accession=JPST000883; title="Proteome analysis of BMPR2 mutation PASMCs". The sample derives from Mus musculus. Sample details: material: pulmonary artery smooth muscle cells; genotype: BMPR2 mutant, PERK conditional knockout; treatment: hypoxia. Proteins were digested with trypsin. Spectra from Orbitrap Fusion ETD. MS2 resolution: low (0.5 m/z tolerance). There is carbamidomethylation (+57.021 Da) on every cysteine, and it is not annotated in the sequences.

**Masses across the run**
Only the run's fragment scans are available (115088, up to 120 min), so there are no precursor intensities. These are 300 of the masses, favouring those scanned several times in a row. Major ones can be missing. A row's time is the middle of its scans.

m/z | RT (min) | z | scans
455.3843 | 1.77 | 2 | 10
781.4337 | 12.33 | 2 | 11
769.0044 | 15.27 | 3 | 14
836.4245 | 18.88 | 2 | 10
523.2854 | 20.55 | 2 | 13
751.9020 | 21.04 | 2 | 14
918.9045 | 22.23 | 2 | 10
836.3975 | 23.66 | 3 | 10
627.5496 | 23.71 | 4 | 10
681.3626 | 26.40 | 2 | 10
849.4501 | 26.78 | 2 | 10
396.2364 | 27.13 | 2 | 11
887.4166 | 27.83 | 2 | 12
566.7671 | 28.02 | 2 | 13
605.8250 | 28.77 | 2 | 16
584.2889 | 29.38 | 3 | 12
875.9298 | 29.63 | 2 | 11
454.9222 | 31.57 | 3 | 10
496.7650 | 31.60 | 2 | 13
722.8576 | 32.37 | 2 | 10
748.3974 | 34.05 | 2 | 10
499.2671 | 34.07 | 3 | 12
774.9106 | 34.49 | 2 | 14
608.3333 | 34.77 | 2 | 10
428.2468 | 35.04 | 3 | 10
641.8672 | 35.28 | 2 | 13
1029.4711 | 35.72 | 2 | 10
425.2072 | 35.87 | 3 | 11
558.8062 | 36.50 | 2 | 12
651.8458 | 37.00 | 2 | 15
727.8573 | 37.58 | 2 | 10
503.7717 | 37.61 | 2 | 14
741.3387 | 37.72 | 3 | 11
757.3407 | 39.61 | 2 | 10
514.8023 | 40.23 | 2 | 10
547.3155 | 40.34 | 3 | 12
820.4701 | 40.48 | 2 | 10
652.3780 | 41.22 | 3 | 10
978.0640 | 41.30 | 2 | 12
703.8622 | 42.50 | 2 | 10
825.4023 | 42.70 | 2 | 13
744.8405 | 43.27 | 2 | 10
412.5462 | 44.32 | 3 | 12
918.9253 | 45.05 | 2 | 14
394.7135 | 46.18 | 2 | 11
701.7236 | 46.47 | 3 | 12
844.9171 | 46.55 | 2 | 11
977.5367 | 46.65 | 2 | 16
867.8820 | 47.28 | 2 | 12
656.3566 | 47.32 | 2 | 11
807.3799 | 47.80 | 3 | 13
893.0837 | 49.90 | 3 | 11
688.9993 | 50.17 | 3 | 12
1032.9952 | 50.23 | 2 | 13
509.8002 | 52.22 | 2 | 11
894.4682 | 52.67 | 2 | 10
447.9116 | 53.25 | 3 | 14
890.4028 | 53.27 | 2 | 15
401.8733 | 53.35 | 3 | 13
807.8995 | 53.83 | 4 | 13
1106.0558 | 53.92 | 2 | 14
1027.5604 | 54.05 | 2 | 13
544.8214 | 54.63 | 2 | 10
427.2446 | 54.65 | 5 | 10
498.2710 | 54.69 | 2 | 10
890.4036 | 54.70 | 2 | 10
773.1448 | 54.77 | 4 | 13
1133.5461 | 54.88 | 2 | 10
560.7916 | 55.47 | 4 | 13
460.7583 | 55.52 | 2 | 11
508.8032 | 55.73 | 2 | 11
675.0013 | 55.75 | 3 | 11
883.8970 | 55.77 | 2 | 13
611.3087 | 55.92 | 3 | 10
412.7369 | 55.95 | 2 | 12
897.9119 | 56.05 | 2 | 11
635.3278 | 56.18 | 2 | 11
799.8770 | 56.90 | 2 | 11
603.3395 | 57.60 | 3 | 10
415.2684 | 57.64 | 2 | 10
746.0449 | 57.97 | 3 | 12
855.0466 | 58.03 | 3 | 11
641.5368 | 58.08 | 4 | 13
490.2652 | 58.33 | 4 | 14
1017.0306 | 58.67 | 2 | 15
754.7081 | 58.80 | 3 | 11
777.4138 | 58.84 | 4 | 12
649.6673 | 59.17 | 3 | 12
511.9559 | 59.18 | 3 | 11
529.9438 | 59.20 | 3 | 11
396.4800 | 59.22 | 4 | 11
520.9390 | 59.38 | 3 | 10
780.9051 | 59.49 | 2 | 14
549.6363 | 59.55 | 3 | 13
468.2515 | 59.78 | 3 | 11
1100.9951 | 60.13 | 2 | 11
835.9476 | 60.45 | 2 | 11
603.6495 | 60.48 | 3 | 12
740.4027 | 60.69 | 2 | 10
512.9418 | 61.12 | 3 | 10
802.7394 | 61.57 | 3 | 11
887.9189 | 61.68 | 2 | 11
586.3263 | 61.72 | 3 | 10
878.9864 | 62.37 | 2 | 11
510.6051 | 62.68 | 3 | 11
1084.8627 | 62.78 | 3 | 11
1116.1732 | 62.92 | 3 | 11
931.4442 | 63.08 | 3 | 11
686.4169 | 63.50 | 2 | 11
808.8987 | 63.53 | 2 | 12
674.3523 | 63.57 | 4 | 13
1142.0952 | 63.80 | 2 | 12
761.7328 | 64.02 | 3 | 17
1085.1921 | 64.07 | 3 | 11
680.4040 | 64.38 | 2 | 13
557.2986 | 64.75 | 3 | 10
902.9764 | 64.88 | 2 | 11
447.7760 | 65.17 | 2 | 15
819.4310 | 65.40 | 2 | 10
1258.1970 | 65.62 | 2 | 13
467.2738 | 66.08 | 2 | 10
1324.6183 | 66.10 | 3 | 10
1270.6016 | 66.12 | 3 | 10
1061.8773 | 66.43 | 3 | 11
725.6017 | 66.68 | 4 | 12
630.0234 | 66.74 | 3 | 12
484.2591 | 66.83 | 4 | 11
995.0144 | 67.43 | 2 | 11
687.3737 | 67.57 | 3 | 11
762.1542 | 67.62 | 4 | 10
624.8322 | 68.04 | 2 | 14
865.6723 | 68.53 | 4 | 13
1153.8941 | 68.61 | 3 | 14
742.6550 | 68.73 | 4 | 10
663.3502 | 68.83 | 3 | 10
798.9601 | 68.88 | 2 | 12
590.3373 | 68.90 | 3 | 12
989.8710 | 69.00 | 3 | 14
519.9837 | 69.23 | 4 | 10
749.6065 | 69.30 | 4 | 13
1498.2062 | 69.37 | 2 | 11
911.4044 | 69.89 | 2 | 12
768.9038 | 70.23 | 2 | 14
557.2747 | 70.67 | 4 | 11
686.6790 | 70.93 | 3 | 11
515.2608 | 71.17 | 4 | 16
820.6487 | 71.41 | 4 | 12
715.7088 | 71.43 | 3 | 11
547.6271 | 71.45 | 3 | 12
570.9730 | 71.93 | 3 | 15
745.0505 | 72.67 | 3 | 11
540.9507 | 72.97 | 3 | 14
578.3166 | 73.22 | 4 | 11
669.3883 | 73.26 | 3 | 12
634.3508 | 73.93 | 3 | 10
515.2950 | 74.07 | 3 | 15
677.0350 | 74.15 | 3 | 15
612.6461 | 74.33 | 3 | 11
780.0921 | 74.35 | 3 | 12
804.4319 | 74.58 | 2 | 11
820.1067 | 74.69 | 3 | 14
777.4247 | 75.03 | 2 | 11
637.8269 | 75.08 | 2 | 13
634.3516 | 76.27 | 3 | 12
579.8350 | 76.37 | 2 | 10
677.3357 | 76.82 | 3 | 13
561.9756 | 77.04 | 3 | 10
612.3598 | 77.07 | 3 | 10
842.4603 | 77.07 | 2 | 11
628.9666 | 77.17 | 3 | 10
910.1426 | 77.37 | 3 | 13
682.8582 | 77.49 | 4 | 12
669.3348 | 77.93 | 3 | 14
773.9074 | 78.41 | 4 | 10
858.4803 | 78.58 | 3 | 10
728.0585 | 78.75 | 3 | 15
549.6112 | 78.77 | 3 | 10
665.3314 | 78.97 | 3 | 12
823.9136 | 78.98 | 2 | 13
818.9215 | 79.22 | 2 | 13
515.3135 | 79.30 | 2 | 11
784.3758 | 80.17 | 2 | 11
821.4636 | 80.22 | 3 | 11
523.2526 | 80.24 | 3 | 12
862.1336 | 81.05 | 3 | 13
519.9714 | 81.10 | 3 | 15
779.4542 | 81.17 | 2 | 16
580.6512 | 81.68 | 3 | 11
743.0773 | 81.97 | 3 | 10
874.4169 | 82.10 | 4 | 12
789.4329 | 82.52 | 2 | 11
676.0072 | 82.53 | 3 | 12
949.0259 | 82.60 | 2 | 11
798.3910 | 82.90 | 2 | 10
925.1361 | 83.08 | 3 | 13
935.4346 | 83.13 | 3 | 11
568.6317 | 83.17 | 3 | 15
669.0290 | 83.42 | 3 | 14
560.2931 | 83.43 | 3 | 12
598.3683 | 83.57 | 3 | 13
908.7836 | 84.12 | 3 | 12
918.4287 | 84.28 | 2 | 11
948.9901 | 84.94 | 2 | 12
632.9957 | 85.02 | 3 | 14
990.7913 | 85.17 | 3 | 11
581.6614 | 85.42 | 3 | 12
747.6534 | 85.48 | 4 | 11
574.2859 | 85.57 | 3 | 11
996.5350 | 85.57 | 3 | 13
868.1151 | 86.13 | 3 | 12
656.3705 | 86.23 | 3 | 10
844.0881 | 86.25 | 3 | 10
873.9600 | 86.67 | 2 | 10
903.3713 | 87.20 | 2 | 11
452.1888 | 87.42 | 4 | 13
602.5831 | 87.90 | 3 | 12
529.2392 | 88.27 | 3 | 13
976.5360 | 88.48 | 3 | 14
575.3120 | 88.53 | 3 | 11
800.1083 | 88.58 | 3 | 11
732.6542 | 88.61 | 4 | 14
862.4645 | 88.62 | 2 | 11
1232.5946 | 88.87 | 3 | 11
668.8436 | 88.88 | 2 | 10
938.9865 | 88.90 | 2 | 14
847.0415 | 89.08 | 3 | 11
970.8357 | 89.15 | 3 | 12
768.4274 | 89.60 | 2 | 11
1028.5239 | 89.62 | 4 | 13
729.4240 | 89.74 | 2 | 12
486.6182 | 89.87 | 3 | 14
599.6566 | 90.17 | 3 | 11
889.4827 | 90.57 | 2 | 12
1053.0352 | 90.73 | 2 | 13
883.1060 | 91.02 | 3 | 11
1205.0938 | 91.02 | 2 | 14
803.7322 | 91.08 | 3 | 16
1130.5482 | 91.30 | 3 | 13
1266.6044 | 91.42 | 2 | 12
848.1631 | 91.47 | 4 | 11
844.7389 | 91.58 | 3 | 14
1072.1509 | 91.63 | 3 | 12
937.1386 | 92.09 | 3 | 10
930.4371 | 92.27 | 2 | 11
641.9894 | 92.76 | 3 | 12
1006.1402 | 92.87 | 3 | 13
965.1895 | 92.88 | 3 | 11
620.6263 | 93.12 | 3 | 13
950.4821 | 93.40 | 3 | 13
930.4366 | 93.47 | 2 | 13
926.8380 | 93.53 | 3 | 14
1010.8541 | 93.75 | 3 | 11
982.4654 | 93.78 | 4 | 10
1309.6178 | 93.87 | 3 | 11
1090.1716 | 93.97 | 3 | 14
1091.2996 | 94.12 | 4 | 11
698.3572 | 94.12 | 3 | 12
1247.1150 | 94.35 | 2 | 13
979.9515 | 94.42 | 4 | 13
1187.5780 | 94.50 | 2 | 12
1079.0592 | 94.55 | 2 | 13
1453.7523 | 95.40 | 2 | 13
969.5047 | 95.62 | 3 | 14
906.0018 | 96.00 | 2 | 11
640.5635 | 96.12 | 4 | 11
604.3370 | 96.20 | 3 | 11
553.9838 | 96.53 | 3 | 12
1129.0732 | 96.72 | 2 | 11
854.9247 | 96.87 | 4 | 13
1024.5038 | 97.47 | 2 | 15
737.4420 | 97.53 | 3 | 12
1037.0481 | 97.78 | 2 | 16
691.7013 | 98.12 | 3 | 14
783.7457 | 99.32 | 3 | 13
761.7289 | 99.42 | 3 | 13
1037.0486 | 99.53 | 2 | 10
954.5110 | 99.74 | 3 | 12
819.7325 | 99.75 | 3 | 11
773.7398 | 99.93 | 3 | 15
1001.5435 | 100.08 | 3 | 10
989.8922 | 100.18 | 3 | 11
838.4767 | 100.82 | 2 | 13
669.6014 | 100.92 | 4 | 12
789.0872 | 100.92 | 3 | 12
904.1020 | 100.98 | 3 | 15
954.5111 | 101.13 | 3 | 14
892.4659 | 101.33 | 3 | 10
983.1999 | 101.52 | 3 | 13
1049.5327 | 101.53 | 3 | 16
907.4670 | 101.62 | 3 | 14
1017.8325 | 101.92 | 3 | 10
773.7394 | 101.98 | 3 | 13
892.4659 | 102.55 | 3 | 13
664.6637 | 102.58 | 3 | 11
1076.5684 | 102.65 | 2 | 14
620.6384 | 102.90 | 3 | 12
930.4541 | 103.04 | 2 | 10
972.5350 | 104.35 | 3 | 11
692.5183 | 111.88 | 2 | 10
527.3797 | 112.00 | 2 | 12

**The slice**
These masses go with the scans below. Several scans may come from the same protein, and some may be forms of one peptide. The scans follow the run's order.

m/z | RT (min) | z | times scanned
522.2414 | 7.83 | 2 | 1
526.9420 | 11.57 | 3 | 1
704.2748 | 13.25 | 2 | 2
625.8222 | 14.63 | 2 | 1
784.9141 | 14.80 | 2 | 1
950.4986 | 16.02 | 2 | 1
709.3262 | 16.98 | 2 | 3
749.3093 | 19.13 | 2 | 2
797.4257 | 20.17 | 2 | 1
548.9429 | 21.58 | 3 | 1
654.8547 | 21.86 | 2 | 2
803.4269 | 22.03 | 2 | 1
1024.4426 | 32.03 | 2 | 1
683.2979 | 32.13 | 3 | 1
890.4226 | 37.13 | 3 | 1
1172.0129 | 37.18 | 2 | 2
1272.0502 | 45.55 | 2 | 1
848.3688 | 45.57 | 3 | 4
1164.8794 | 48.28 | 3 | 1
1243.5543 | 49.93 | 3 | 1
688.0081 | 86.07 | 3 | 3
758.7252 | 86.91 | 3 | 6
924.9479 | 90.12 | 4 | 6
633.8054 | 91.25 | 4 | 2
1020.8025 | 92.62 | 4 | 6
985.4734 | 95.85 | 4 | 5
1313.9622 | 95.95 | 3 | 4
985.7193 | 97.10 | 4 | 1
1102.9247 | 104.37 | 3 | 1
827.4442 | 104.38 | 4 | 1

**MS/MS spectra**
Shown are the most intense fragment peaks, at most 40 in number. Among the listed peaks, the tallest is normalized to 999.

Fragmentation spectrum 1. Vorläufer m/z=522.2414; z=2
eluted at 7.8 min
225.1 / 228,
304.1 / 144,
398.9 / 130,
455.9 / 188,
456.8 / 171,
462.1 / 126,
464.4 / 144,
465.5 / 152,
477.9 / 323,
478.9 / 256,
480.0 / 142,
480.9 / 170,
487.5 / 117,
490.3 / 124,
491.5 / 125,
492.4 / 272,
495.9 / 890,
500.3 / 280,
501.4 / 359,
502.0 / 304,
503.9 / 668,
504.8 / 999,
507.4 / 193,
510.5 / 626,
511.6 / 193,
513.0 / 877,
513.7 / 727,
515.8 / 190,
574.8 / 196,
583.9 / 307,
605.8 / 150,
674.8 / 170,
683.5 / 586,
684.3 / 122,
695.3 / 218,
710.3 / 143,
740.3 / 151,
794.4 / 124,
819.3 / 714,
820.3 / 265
Fragment ions:
225.1  b(2)
304.1  y(2)
513.0  precursor-H2O²⁺
740.3  b(7)
819.3  y(7)
820.3  y(7) iso1
Candidate peptides:
1) SHGELSEER, good
Source protein: Calcium-binding and coiled-coil domain-containing protein 1 (Calcoco1, Q8CGU1)

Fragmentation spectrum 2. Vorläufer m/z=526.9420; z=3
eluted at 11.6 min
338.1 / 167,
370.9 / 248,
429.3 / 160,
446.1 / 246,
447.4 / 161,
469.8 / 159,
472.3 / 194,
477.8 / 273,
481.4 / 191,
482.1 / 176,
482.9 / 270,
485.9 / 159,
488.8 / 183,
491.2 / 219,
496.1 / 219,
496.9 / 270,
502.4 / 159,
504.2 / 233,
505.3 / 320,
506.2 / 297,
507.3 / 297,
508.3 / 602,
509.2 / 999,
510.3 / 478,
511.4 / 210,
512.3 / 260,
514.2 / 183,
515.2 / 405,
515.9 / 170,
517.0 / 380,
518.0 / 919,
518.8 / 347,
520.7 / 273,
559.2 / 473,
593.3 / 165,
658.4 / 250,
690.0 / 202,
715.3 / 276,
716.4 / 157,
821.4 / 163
Fragment ions:
446.1  y(4)
514.2  b(5)
559.2  y(5)
658.4  y(6)
690.0  y(12)²⁺
821.4  y(7)
Candidate peptides:
1) AEKKGDEYVINGQK, firm
Source protein: Medium-chain specific acyl-CoA dehydrogenase, mitochondrial (Acadm, P45952)

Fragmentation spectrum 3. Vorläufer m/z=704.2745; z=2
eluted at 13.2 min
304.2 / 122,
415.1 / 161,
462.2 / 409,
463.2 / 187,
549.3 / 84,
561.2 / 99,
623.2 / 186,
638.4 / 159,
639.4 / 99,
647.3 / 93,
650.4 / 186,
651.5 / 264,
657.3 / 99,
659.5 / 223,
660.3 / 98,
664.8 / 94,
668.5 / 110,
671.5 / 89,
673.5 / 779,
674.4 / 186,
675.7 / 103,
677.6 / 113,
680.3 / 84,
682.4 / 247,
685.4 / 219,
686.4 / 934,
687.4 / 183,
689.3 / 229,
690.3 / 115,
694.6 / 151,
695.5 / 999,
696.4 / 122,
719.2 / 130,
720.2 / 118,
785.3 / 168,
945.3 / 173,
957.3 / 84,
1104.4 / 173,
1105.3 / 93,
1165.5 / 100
Fragment ions: no assignments
Candidate peptides: unknown

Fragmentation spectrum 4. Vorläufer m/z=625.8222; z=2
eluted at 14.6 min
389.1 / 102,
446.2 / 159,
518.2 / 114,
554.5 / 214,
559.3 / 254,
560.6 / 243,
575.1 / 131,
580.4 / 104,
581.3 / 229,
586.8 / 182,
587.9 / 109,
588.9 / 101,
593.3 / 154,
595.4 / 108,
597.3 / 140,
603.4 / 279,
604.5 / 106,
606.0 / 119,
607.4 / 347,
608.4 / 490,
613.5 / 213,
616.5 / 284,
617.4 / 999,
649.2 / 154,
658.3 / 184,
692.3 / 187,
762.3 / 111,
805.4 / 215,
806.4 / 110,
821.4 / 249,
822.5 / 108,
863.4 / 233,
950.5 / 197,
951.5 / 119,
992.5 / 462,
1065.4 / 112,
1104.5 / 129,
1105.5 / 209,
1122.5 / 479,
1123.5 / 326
Relative to scan 2, this peptide measures about 328.17 Da lighter. Recurring here: scan 2's y(4), y(5), y(6) and y(7).
Fragment ions:
446.2  y(4)
559.3  y(5)
593.3  b(5)
658.3  y(6)
692.3  b(6)
805.4  b(7)
806.4  b(7) iso1
821.4  y(7)
822.5  y(7) iso1
950.5  y(8)
951.5  y(8) iso1
1065.4  y(9)
1104.5  b(10)
1105.5  y(10)-NH3
1122.5  y(10)
1123.5  y(10) iso1
Candidate peptides:
1) KGDEYVINGQK, firm
Source protein: Medium-chain specific acyl-CoA dehydrogenase, mitochondrial (Acadm, P45952)

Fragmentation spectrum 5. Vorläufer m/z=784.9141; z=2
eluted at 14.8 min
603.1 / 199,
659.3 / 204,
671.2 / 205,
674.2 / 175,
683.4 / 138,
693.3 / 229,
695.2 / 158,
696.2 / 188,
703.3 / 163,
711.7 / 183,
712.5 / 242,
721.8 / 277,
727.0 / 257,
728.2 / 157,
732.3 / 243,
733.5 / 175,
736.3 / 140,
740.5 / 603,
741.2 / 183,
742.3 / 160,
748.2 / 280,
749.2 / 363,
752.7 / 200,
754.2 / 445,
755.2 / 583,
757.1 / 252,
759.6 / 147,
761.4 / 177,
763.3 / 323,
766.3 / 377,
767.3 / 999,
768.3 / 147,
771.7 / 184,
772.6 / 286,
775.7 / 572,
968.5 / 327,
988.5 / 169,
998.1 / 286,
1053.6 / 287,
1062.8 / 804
Fragment ions:
659.3  y(6)
696.2  b(6)
772.6  y(7)
775.7  precursor-H2O²⁺
988.5  y(9)
Candidate peptides:
1) LAHMKDTLGQAQQK, firm
Source protein: Calcium-binding and coiled-coil domain-containing protein 1 (Calcoco1, Q8CGU1)

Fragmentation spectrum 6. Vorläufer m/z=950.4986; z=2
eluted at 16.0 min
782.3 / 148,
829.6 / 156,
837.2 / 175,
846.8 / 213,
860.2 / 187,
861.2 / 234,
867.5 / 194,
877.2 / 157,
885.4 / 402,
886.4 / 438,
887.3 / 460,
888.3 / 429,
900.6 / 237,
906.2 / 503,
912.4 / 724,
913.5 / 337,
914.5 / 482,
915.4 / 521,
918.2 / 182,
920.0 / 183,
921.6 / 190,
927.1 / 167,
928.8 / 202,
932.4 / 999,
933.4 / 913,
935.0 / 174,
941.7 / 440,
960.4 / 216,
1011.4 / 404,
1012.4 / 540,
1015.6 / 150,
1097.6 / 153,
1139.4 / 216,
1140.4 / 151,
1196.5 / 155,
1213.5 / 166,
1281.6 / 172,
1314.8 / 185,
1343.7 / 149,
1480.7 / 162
Fragment ions:
867.5  y(8)-H2O
885.4  y(8)
886.4  y(16)²⁺
941.7  precursor-H2O²⁺
1015.6  b(9)
1213.5  y(11) or b(11)-NH3
1314.8  y(12)
1343.7  b(12)
1480.7  b(13)
Candidate peptides:
1) KLQESTQTVQSLHGSTR, good
Source protein: Serine/threonine-protein kinase MRCK beta (Cdc42bpb, Q7TT50)

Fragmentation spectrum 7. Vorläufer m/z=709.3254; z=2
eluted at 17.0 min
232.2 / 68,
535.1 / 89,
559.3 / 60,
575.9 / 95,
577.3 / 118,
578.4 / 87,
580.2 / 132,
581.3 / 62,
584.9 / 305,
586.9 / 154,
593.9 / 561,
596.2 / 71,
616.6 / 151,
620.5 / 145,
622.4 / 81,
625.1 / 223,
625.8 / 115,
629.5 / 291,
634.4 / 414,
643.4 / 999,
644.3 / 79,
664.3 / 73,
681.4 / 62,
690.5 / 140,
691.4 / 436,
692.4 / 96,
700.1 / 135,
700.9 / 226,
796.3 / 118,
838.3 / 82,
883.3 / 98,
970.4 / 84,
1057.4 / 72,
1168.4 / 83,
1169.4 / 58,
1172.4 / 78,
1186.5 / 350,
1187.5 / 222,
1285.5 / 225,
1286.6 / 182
Fragment ions:
232.2  y(2)
535.1  y(5)
580.2  b(5)
581.3  b(5) iso1
584.9  b(11)-H2O²⁺
593.9  b(11)²⁺
622.4  y(6)
634.4  b(12)-H2O²⁺
643.4  b(12)²⁺
681.4  a(6)
700.1  precursor-H2O²⁺
796.3  b(7)
838.3  y(8)
883.3  b(8)
970.4  b(9)
1057.4  b(10)
1168.4  b(11)-H2O
1169.4  b(11)-H2O iso1
1186.5  b(11)
1187.5  b(11) iso1
1285.5  b(12)
1286.6  b(12) iso1
Candidate peptides:
1) ISHELESSSSEVN, firm
Source protein: Osteopontin (Spp1, P10923)

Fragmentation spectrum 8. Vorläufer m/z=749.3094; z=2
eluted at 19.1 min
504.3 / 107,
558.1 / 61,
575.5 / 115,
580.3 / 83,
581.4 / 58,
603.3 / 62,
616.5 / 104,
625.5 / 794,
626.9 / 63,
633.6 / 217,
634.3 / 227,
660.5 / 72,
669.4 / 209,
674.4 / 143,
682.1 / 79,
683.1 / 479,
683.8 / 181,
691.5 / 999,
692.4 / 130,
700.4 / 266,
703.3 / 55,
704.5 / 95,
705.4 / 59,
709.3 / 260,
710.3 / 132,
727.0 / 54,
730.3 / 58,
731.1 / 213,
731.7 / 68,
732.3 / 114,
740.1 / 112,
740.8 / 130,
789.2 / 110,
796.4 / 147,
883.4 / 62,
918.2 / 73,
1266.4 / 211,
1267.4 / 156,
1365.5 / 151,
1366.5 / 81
Compared with scan 7, the neutral mass is about 79.97 Da heavier. Recurring here: scan 7's b(5), b(7) and b(8). Moved by the same mass, divided by the ion's charge: that scan's b(11) to 1266.4, b(12) to 1365.5, b(12)²⁺ to 683.1, y(8) to 918.2.
Fragment ions:
580.3  b(5)
683.1  b(12)²⁺
700.4  precursor-H3PO4²⁺
709.3  b(6)
710.3  b(6) iso1
740.1  precursor-H2O²⁺
789.2  y(7)
796.4  b(7)
883.4  b(8)
918.2  y(8)
1266.4  b(11)
1267.4  b(11) iso1
1365.5  b(12)
Candidate peptides:
1) ISHELESSS[+79.9663]SEVN, tentative
2) ISHELESSSS[+79.9663]EVN, speculative
3) ISHELESS[+79.9663]SSEVN, speculative
The doubt is over which residue is modified.
Source protein: Osteopontin (Spp1, P10923)

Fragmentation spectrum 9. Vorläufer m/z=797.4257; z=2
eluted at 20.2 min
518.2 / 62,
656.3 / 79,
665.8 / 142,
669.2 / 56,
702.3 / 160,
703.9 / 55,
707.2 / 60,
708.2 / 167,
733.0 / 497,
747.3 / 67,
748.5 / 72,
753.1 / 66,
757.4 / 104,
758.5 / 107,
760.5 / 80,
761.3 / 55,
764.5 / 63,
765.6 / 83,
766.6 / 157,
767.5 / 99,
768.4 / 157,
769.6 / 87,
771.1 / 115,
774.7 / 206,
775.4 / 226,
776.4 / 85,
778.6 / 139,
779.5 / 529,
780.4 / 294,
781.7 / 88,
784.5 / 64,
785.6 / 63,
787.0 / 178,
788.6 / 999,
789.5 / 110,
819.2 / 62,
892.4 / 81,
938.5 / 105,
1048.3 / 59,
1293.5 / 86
Fragment ions:
518.2  y(6)
656.3  b(5)
702.3  y(8)
733.0  y(14)²⁺
775.4  b(6)-H2O
784.5  y(9)-NH3
788.6  precursor-H2O²⁺
892.4  b(7)
938.5  y(10)
Candidate peptides:
1) ERELQHVALGGAGTR, good
Source protein: Secretory carrier-associated membrane protein 3 (Scamp3, O35609)

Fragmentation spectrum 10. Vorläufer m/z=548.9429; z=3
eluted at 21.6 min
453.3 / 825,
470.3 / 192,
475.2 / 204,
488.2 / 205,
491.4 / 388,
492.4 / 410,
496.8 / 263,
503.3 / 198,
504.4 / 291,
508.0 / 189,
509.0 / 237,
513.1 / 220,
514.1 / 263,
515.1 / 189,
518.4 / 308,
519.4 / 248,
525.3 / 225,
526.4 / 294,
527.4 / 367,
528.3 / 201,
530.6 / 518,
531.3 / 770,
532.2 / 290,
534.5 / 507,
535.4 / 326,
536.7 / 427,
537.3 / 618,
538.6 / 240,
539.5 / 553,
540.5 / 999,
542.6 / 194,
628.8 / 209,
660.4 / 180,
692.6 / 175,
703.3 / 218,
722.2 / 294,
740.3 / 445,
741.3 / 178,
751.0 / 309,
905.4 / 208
Fragment ions:
453.3  y(8)²⁺
475.2  y(4)
496.8  y(9)²⁺
525.3  y(10)²⁺
692.6  b(14)²⁺
740.3  b(8)
741.3  b(8) iso1
905.4  y(8)
Candidate peptides:
1) VRGPVSGSPDSMNVSR, good
Source protein: Inhibitor of nuclear factor kappa-B kinase subunit beta (Ikbkb, O88351)

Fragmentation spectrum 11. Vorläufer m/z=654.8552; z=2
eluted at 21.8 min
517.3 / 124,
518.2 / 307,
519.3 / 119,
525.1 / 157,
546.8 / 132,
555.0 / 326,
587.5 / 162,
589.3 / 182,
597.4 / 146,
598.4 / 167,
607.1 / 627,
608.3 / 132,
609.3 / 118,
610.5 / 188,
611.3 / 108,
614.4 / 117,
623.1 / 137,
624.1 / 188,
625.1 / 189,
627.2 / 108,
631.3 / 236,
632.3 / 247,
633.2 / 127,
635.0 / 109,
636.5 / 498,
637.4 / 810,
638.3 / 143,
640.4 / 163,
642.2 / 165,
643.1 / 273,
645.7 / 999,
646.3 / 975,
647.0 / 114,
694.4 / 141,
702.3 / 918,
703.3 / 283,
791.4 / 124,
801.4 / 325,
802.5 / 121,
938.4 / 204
Against scan 9, this peptide measures about 285.14 Da lighter. Shared peaks include that scan's y(6), y(8) and y(10). Shifted by that mass: scan 9's b(7) to 607.1 (b(5) here).
Fragment ions:
518.2  y(6)
519.3  y(6) iso1
589.3  b(5)-H2O
607.1  b(5)
608.3  b(5) iso1
631.3  y(7)
645.7  precursor-H2O²⁺
702.3  y(8)
703.3  y(8) iso1
791.4  b(7)
801.4  y(9)
802.5  y(9) iso1
938.4  y(10)
Candidate peptides:
1) ELQHVALGGAGTR, firm
Source protein: Secretory carrier-associated membrane protein 3 (Scamp3, O35609)

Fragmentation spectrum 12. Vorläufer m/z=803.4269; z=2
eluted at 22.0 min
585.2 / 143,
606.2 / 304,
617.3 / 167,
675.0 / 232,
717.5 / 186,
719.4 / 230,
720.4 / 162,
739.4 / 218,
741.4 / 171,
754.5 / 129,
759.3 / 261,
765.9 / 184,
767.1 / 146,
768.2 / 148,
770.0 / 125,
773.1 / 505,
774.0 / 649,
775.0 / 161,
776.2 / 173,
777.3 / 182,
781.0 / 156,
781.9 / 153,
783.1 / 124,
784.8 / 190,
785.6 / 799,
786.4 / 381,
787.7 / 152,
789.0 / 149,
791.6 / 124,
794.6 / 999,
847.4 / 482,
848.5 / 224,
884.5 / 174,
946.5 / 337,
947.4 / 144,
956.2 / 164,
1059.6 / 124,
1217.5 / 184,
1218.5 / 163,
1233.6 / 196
Fragment ions:
606.2  y(5)
617.3  y(11)²⁺
675.0  y(12)²⁺
719.4  y(6)
741.4  b(7)-H2O
759.3  b(7)
794.6  precursor-H2O²⁺
847.4  y(7)
848.5  y(7) iso1
946.5  y(8)
947.4  y(8) iso1
1059.6  y(9)
1233.6  y(11)
Candidate peptides:
1) EKDSSLVQLSESKR, firm
Source protein: Calcium-binding and coiled-coil domain-containing protein 1 (Calcoco1, Q8CGU1)

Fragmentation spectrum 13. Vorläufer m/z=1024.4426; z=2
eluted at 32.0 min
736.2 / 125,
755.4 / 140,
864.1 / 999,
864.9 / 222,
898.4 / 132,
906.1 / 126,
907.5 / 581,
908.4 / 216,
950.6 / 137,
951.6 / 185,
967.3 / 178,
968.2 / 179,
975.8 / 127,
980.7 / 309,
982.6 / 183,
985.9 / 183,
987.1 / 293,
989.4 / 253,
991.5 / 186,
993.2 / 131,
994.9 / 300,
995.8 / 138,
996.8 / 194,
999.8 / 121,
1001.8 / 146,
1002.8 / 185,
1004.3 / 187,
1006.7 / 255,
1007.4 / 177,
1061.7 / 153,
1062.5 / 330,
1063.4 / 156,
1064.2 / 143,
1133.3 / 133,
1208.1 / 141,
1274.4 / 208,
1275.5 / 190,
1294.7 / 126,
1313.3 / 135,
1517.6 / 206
Fragment ions:
736.2  y(7)
864.1  y(18)²⁺
907.5  y(19)²⁺
967.3  y(9)
1274.4  y(12)
1275.5  y(12) iso1
1294.7  b(14)-H2O
Candidate peptides:
1) AYSPLGGGAGSYCASSNADSR, good
Source protein: Store-operated calcium entry-associated regulatory factor (Saraf, Q8R3Q0)

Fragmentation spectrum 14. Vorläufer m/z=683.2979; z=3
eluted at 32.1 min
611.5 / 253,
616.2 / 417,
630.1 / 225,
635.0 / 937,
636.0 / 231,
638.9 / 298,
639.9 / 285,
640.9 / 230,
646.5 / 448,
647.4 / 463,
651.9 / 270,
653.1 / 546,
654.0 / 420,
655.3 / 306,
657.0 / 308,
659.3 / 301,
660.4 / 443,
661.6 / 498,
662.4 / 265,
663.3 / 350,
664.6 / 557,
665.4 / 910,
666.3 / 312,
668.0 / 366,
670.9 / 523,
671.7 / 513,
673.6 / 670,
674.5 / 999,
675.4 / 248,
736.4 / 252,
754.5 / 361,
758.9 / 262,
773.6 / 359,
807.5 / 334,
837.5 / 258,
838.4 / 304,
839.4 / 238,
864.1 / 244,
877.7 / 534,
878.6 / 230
Fragment ions:
657.0  b(14)²⁺
673.6  y(13)²⁺
736.4  y(7)
758.9  y(16)²⁺
807.5  y(8)
864.1  y(18)²⁺
Candidate peptides:
1) AYSPLGGGAGSYCASSNADSR, good
Source protein: Store-operated calcium entry-associated regulatory factor (Saraf, Q8R3Q0)

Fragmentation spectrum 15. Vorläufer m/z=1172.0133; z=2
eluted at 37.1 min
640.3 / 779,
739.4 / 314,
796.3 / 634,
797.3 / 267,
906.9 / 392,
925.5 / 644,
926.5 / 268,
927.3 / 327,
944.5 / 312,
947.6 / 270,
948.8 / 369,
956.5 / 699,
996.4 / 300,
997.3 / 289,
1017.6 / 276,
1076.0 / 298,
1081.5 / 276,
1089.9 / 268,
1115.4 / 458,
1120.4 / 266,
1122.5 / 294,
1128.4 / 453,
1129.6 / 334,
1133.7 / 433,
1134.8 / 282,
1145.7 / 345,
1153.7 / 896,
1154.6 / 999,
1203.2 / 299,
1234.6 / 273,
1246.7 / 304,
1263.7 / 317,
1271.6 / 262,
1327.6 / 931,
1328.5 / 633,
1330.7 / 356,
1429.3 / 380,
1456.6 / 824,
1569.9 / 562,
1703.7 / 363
Fragment ions:
640.3  y(5)
739.4  y(6)
796.3  y(7)
797.3  y(7) iso1
925.5  y(8)
926.5  y(8) iso1
996.4  y(9)
1076.0  b(19)-H2O²⁺
1327.6  y(12)
1328.5  y(12) iso1
1456.6  y(13)
1569.9  y(14)
1703.7  b(15)
Candidate peptides:
1) EKLNECLEGNCAEGVGMNYR, good
Source protein: Prothrombin (F2, P00735, Bos taurus), a common contaminant

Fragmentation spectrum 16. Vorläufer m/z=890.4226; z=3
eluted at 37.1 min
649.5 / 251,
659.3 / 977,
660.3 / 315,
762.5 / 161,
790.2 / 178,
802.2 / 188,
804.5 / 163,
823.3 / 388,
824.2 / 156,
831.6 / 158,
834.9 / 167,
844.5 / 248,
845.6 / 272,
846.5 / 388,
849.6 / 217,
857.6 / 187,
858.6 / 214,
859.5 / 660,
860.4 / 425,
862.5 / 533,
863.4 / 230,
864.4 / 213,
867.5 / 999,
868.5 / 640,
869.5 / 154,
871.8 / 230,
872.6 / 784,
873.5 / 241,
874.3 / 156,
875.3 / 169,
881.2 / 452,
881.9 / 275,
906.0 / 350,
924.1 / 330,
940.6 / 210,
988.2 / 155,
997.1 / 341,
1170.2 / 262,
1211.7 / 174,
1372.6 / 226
Fragment ions:
649.5  y(13)²⁺
659.3  y(6)
660.3  y(6) iso1
790.2  y(16)²⁺
823.3  b(9)
824.2  b(9) iso1
849.6  b(19)²⁺
859.5  y(8)
860.4  y(8) iso1
906.0  b(20)²⁺
924.1  y(19)²⁺
940.6  b(21)-H2O²⁺
988.2  y(20)²⁺
997.1  b(22)-H2O²⁺
1170.2  y(24)²⁺
1372.6  b(15)
Candidate peptides:
1) GDTGPP[+15.9949]GPQGPP[+15.9949]GPQGPNGLSIP[+15.9949]GEQGR, speculative
Source protein: Collagen alpha-1(XII) chain (Col12a1, Q60847), if the peptide is right

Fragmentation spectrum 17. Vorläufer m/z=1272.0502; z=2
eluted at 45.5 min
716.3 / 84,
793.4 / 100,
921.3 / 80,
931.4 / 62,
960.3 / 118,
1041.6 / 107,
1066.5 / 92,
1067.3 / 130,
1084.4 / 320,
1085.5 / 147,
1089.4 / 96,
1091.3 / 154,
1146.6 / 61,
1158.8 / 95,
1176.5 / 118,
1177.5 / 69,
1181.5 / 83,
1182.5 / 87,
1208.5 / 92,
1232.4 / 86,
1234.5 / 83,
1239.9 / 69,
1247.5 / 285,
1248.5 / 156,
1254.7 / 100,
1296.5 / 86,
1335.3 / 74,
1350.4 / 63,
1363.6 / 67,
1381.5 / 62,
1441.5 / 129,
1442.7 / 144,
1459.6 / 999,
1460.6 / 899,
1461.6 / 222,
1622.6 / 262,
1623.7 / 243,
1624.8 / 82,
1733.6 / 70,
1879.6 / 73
Fragment ions:
716.3  y(6)
793.4  b(7)
921.3  b(8)
931.4  y(16)-H2O²⁺
960.3  y(8)
1041.6  y(18)²⁺
1066.5  b(9)-H2O
1067.3  b(9)-NH3
1084.4  b(9)
1085.5  b(9) iso1
1091.3  y(19)²⁺
1176.5  y(10)
1177.5  y(10) iso1
1181.5  b(10)
1247.5  y(11)
1248.5  y(11) iso1
1296.5  b(11)
1350.4  b(12)-NH3
1441.5  y(13)-H2O
1459.6  y(13)
1460.6  y(13) iso1
1622.6  y(14)
1623.7  y(14) iso1
1733.6  y(15)-NH3
Candidate peptides:
1) SFQVSDEQYPDATDEDLTSHMK, firm
Source protein: Osteopontin (Spp1, P10923)

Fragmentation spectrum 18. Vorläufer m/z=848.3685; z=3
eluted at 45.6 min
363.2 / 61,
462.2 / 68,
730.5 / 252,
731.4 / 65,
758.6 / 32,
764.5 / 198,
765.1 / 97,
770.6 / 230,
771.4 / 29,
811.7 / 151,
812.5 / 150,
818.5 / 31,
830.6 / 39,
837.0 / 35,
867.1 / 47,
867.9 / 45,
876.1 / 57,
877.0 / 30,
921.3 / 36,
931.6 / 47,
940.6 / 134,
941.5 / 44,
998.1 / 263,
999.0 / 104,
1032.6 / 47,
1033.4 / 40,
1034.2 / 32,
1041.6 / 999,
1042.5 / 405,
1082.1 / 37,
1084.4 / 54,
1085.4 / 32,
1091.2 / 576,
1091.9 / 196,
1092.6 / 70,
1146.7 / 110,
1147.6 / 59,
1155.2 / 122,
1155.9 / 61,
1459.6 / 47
Same neutral mass as scan 17, in a different charge state and at about the same time. Shared peaks include that scan's b(8), b(9), y(13), y(18)²⁺ and y(19)²⁺.
Fragment ions:
363.2  b(3)
462.2  b(4)
730.5  y(13)²⁺
764.5  y(20)-H2O³⁺
770.6  y(20)³⁺
811.7  y(14)²⁺
876.1  y(15)²⁺
921.3  b(8)
931.6  y(16)-H2O²⁺
940.6  y(16)²⁺
998.1  y(17)²⁺
1032.6  y(18)-H2O²⁺
1041.6  y(18)²⁺
1082.1  y(19)-H2O²⁺
1084.4  b(9)
1085.4  b(9) iso1
1091.2  y(19)²⁺
1155.2  y(20)²⁺
1459.6  y(13)
Candidate peptides:
1) SFQVSDEQYPDATDEDLTSHMK, good
Source protein: Osteopontin (Spp1, P10923)

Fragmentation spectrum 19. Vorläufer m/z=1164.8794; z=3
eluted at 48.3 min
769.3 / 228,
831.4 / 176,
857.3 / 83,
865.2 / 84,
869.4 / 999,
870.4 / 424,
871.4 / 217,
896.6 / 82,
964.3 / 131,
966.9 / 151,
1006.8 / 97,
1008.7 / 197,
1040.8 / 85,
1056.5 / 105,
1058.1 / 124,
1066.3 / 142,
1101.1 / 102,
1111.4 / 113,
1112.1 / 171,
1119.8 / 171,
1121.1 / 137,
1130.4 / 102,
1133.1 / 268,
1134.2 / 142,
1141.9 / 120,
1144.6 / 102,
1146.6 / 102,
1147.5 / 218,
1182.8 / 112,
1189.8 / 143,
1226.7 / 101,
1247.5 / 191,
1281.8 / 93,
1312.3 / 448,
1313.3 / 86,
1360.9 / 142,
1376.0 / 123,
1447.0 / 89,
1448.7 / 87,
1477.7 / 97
Fragment ions:
831.4  b(7)
869.4  y(8)
870.4  y(8) iso1
964.3  y(26)³⁺
1008.7  y(19)²⁺
1056.5  b(9)-H2O
1066.3  y(20)²⁺
1226.7  y(12)
1312.3  b(23)²⁺
1360.9  b(24)²⁺
1448.7  a(12)
Candidate peptides:
1) LNVFKNDQDTWDYTNPNLSGQGDPGSNPNKR picked at isotope +1, fair
Source protein: Heterogeneous nuclear ribonucleoprotein L (Hnrnpl, Q8R081), if the peptide is right

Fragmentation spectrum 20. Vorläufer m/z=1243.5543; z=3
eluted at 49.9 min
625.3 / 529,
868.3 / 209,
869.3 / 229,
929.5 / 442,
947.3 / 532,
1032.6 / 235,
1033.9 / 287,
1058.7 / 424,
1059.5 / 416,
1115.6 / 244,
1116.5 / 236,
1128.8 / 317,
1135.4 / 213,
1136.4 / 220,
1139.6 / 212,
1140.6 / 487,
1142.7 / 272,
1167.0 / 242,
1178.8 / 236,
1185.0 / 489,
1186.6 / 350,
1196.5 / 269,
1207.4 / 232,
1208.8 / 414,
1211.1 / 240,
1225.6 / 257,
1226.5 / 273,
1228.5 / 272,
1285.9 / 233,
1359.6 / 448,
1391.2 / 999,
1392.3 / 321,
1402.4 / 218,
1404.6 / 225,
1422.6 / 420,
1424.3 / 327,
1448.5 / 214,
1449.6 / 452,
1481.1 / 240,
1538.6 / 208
Fragment ions:
625.3  y(5)
868.3  y(7)
947.3  b(8)
1115.6  b(10)
1128.8  y(30)³⁺
1136.4  y(20)²⁺
1185.0  y(21)²⁺
1225.6  b(23)²⁺
1228.5  b(11)
1359.6  b(12)
1391.2  y(25)²⁺
1404.6  y(12)-H2O
1422.6  y(12)
Candidate peptides:
1) MNVCVSKQPAIMPGQSYGLEDGSCSYKDFSESR picked at isotope +1, good
Source protein: Heterogeneous nuclear ribonucleoprotein L (Hnrnpl, Q8R081)

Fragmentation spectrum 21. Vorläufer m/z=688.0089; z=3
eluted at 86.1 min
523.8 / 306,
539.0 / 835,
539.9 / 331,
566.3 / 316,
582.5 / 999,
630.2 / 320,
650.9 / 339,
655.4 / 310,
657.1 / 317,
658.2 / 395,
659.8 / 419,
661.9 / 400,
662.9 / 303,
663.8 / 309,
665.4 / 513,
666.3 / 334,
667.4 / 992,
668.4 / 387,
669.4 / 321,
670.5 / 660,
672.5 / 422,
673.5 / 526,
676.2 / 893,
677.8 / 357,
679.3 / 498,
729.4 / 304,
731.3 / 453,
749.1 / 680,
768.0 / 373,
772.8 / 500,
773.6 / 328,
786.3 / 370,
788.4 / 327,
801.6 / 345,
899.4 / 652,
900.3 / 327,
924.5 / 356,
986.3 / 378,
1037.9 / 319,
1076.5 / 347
Fragment ions:
566.3  y(4)
582.5  y(9)²⁺
630.2  b(6)
665.4  y(5)
667.4  y(11)²⁺
786.3  b(8)
899.4  b(9)
900.3  b(9) iso1
986.3  b(10)
1076.5  y(8)
Candidate peptides:
1) EGQDAEVGLSPWQVMLFR, good
Source protein: Prothrombin (F2, P00735, Bos taurus), a common contaminant

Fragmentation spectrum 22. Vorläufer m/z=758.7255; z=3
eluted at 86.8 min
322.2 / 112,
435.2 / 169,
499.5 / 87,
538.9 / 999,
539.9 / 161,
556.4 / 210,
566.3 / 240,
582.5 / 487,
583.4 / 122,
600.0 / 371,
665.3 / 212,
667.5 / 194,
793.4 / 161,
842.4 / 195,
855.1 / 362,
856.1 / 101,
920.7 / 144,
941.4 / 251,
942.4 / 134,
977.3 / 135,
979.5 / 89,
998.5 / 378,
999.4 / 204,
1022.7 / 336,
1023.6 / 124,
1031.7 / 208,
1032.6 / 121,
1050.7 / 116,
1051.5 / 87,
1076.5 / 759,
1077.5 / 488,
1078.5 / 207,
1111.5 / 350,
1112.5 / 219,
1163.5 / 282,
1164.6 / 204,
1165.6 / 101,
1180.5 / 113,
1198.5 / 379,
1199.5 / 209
Relative to scan 21, the neutral mass is about 212.15 Da heavier. Recurring here: scan 21's y(4), y(5), y(8), y(9)²⁺ and y(11)²⁺. Moved by the same mass: scan 21's b(6) to 842.4 (b(8) here), b(8) to 998.5 (b(10) here), b(9) to 1111.5 (b(11) here), b(10) to 1198.5 (b(12) here).
Fragment ions:
322.2  y(2)
435.2  y(3)
538.9  y(8)²⁺
556.4  b(11)²⁺
566.3  y(4)
582.5  y(9)²⁺
600.0  b(12)²⁺
665.3  y(5)
667.5  y(11)²⁺
793.4  y(6)
842.4  b(8)
855.1  b(16)²⁺
920.7  b(17)²⁺
941.4  b(9)
942.4  b(9) iso1
977.3  b(18)²⁺
979.5  y(7)
998.5  b(10)
999.4  b(10) iso1
1022.7  y(18)-H2O²⁺
1031.7  y(18)²⁺
1050.7  b(19)²⁺
1076.5  y(8)
1077.5  y(8) iso1
1111.5  b(11)
1112.5  b(11) iso1
1163.5  y(9)
1164.6  y(9) iso1
1180.5  b(12)-H2O
1198.5  b(12)
1199.5  b(12) iso1
Candidate peptides:
1) IVEGQDAEVGLSPWQVMLFR, firm
Source protein: Prothrombin (F2, P00735, Bos taurus), a common contaminant

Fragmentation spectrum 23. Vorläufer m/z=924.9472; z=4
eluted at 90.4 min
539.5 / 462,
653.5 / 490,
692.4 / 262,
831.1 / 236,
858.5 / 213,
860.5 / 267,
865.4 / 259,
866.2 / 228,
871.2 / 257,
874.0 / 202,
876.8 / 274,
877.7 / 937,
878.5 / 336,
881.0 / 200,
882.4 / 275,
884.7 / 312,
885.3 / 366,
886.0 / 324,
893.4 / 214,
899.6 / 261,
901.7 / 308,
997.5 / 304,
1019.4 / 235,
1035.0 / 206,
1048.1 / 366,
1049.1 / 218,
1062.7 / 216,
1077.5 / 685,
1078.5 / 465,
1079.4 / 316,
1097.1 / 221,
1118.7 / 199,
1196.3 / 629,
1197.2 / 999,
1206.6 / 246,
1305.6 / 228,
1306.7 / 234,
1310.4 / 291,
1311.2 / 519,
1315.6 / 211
Fragment ions:
539.5  y(9)²⁺
653.5  b(12)²⁺
893.4  y(7)
1019.4  y(17)²⁺
1048.1  y(18)²⁺
1077.5  y(9)
1078.5  y(9) iso1
1196.3  y(21)²⁺
1206.6  y(10) or b(11)
1305.6  b(12)
1306.7  b(12) iso1
Candidate peptides:
1) KIGYNPDTVAFVPISGWN[+0.9840]GDNMLEPSANMPWFK, speculative
2) KIGYNPDTVAFVPISGWNGDNMLEPSANMPWFK picked at isotope +1, speculative
3) KIGYNPDTVAFVPISGWNGDN[+0.9840]MLEPSANMPWFK, speculative
Source protein: Elongation factor 1-alpha 1 (Eef1a1, P10126), if the peptide is right

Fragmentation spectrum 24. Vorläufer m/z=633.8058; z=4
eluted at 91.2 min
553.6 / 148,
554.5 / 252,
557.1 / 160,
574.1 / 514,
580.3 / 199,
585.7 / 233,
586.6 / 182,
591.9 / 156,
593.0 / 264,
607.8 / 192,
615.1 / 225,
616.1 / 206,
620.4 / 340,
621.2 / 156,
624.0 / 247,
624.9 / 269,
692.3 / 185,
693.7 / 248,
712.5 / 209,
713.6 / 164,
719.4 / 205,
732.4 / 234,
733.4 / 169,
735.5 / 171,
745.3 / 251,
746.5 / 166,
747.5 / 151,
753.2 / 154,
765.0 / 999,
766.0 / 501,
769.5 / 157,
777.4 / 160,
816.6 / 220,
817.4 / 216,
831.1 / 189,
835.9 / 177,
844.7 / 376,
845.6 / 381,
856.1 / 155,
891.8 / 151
Fragment ions:
620.4  y(5)
621.2  y(5) iso1
719.4  y(6)
745.3  b(7)
816.6  y(14)²⁺
844.7  y(15)²⁺ or b(8)
Candidate peptides:
1) ILQSSSEVGYDAMLGDFVNMVEK, good
Source protein: 60 kDa heat shock protein, mitochondrial (Hspd1, P63038)

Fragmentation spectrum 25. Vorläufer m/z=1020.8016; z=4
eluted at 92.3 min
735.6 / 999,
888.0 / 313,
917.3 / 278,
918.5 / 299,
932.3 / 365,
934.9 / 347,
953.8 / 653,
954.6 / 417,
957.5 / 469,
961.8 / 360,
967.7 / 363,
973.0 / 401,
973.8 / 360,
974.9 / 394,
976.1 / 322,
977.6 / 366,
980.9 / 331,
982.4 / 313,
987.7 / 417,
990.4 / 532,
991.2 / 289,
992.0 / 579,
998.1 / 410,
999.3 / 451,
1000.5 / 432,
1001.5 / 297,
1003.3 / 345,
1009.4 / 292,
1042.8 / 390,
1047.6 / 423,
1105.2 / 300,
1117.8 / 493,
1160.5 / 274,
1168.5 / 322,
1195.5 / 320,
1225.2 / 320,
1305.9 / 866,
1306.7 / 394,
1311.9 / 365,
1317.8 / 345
Fragment ions: no assignments
Candidate peptides: unassigned

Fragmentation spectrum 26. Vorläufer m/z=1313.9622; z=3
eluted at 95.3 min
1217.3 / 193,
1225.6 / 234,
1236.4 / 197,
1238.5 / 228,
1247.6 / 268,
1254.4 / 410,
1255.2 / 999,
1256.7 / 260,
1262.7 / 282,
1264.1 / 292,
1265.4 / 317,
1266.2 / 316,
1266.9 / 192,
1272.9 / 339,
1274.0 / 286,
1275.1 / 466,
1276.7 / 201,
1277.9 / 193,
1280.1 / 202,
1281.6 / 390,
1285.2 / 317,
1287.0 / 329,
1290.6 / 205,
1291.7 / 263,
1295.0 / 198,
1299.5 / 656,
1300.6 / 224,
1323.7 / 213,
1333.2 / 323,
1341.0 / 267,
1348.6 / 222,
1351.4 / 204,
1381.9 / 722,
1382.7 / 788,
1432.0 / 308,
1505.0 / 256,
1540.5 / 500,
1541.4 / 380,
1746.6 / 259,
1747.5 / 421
Fragment ions:
1247.6  y(10)-NH3
1256.7  b(12)-H2O
1276.7  y(22)²⁺
1295.0  b(24)²⁺
1333.2  y(23)²⁺
1351.4  y(11)
1381.9  y(24)²⁺
1505.0  y(26)²⁺
1540.5  y(27)²⁺
1746.6  y(31)²⁺
Candidate peptides:
1) IGYNPDTVAFVPISGWNGDNMLEPSANMPWFKGWK picked at isotope +1, tentative
Source protein: Elongation factor 1-alpha 1 (Eef1a1, P10126), if the peptide is right

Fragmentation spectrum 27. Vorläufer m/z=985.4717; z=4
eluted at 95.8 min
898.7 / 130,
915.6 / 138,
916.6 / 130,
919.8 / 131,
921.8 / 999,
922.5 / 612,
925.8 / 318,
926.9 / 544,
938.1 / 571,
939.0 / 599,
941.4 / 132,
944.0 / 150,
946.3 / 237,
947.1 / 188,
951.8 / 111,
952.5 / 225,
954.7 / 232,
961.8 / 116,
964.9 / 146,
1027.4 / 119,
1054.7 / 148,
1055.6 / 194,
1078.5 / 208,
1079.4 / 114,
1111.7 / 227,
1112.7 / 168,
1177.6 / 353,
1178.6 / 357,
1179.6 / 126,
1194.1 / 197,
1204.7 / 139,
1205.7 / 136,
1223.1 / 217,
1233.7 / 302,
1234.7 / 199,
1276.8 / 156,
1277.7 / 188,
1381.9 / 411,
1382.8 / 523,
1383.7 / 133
Fragment ions:
921.8  y(24)³⁺
954.7  y(25)³⁺
1027.4  y(27)³⁺
1054.7  y(18)²⁺
1078.5  b(10)
1111.7  y(19)²⁺
1177.6  b(11)
1204.7  y(20)²⁺
1276.8  y(22)²⁺
1381.9  y(24)²⁺
Candidate peptides:
1) IGYNPDTVAFVPISGWNGDNMLEPSANMPWFKGWK, good
Source protein: Elongation factor 1-alpha 1 (Eef1a1, P10126)

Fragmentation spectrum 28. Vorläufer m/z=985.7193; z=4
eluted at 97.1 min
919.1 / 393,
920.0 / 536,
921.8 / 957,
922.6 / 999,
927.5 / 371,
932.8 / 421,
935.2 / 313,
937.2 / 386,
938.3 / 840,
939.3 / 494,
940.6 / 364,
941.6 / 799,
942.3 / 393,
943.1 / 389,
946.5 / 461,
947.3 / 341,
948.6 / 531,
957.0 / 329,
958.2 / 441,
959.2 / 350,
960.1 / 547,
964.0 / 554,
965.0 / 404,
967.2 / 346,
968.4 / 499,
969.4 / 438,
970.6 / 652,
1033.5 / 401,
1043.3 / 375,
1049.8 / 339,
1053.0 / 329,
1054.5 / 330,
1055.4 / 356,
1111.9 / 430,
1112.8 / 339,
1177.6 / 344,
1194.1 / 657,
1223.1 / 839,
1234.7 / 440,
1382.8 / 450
Fragment ions:
948.6  y(7)
1054.5  y(18)²⁺
1177.6  b(11)
Candidate peptides:
1) IGYNPDTVAFVPISGWN[+0.9840]GDNMLEPSANMPWFKGWK, tentative
Source protein: Elongation factor 1-alpha 1 (Eef1a1, P10126), if the peptide is right

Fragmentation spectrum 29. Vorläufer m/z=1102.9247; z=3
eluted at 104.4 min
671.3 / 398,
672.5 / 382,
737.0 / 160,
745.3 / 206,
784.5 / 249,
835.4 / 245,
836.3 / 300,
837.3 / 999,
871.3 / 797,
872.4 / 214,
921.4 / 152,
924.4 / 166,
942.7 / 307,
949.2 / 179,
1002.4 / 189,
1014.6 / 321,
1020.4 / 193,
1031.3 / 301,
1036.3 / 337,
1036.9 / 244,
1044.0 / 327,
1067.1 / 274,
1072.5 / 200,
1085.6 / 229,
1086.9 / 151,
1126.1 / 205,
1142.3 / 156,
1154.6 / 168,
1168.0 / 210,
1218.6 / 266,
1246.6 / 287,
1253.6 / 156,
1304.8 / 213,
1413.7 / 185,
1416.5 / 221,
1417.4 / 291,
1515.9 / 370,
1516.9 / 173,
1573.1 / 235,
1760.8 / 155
Fragment ions:
671.3  y(7)
784.5  y(8)
871.3  y(9)
872.4  y(9) iso1
921.4  a(9)
942.7  y(10)
1002.4  b(10)-H2O or y(20)²⁺
1020.4  b(10)
1031.3  y(21)²⁺
1154.6  y(12)
1218.6  b(24)²⁺ or a(12)
1246.6  b(12)
1253.6  y(13)
1413.7  y(14)
1515.9  b(15)
1516.9  b(15) iso1
Candidate peptides:
1) CSMLSSVLAALIGIVGSAYCVIVASLGLAEGPK, good
Source protein: Transmembrane 4 L6 family member 1 (Tm4sf1, Q64302)

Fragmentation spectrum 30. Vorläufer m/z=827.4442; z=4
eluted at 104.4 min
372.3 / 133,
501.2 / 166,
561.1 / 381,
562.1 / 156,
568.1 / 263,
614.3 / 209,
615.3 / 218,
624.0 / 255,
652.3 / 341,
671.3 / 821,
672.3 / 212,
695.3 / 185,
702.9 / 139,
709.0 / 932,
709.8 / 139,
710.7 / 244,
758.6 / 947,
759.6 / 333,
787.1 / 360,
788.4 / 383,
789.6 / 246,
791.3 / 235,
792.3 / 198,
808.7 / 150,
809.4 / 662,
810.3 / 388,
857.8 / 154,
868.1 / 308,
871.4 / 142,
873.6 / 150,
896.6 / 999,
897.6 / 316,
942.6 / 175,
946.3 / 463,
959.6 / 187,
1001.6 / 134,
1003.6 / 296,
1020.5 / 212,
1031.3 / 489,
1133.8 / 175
Same neutral mass as scan 29, at another charge and at about the same time. Shared peaks include that scan's b(10), y(7), y(9), y(10) and y(21)²⁺.
Fragment ions:
501.2  y(5)
561.1  b(5)-H2O
562.1  b(5)-H2O iso1
614.3  y(6)
624.0  b(12)²⁺
671.3  y(7)
672.3  y(7) iso1
787.1  b(16)²⁺
868.1  y(17)²⁺
871.4  y(9)
896.6  y(18)²⁺
942.6  y(10)
946.3  y(19)²⁺
1020.5  b(10)
1031.3  y(21)²⁺
1133.8  b(22)²⁺
Candidate peptides:
1) CSMLSSVLAALIGIVGSAYCVIVASLGLAEGPK, good
Source protein: Transmembrane 4 L6 family member 1 (Tm4sf1, Q64302)

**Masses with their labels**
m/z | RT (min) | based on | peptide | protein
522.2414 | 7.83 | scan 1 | SHGELSEER | Calcoco1
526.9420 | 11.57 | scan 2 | AEKKGDEYVINGQK | Acadm
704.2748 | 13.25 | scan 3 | not assigned | -
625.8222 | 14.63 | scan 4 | KGDEYVINGQK | Acadm
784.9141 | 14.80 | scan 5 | LAHMKDTLGQAQQK | Calcoco1
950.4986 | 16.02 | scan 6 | KLQESTQTVQSLHGSTR | Cdc42bpb
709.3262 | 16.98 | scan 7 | ISHELESSSSEVN | Spp1
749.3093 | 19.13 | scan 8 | ISHELESSS[+79.9663]SEVN (site uncertain) | Spp1
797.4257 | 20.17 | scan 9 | ERELQHVALGGAGTR | Scamp3
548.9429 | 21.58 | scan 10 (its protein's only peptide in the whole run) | VRGPVSGSPDSMNVSR | Ikbkb (rests on one peptide)
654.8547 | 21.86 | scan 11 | ELQHVALGGAGTR | Scamp3
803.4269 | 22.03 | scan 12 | EKDSSLVQLSESKR | Calcoco1
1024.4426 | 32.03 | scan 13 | AYSPLGGGAGSYCASSNADSR | Saraf
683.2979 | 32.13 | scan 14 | AYSPLGGGAGSYCASSNADSR | Saraf
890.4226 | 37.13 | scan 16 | GDTGPP[+15.9949]GPQGPP[+15.9949]GPQGPNGLSIP[+15.9949]GEQGR (only a guess) | Col12a1, if the peptide is right
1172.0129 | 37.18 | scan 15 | EKLNECLEGNCAEGVGMNYR | F2 of Bos taurus, a contaminant
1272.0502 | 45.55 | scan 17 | SFQVSDEQYPDATDEDLTSHMK | Spp1
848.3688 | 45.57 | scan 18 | SFQVSDEQYPDATDEDLTSHMK | Spp1
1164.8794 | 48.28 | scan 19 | LNVFKNDQDTWDYTNPNLSGQGDPGSNPNKR picked at isotope +1 (uncertain) | Hnrnpl, if the peptide is right
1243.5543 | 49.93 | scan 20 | MNVCVSKQPAIMPGQSYGLEDGSCSYKDFSESR picked at isotope +1 | Hnrnpl
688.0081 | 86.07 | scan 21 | EGQDAEVGLSPWQVMLFR | F2 of Bos taurus, a contaminant
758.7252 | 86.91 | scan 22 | IVEGQDAEVGLSPWQVMLFR | F2 of Bos taurus, a contaminant
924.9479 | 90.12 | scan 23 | KIGYNPDTVAFVPISGWN[+0.9840]GDNMLEPSANMPWFK (only a guess) | Eef1a1, if the peptide is right
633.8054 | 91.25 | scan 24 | ILQSSSEVGYDAMLGDFVNMVEK | Hspd1
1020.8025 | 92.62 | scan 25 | not assigned | -
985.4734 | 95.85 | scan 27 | IGYNPDTVAFVPISGWNGDNMLEPSANMPWFKGWK | Eef1a1
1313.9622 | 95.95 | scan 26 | IGYNPDTVAFVPISGWNGDNMLEPSANMPWFKGWK picked at isotope +1 (uncertain) | Eef1a1, if the peptide is right
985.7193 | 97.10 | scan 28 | IGYNPDTVAFVPISGWN[+0.9840]GDNMLEPSANMPWFKGWK (uncertain) | Eef1a1, if the peptide is right
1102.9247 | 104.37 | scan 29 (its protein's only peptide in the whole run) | CSMLSSVLAALIGIVGSAYCVIVASLGLAEGPK | Tm4sf1 (rests on one peptide)
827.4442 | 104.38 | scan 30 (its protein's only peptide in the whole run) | CSMLSSVLAALIGIVGSAYCVIVASLGLAEGPK | Tm4sf1 (rests on one peptide)

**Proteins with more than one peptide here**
- Scans 1, 5 and 12: 3 peptides of Calcium-binding and coiled-coil domain-containing protein 1 (Calcoco1, Q8CGU1). These scans cover residues 208-216, 321-334 and 457-470 of its 691 residues.
- Scans 2 and 4: 2 peptides of Medium-chain specific acyl-CoA dehydrogenase, mitochondrial (Acadm, P45952). These scans cover residues 176-189 of its 421 residues.
- Scans 7, 8, 17 and 18: 2 peptides of Osteopontin (Spp1, P10923). These scans cover residues 158-179 and 282-294 of its 294 residues.
- Scans 9 and 11: 2 peptides of Secretory carrier-associated membrane protein 3 (Scamp3, O35609). These scans cover residues 119-133 of its 349 residues.
- Scans 15, 21 and 22: 3 peptides of Prothrombin (F2, P00735, Bos taurus), a common contaminant. These scans cover residues 99-118 and 367-386 of its 625 residues.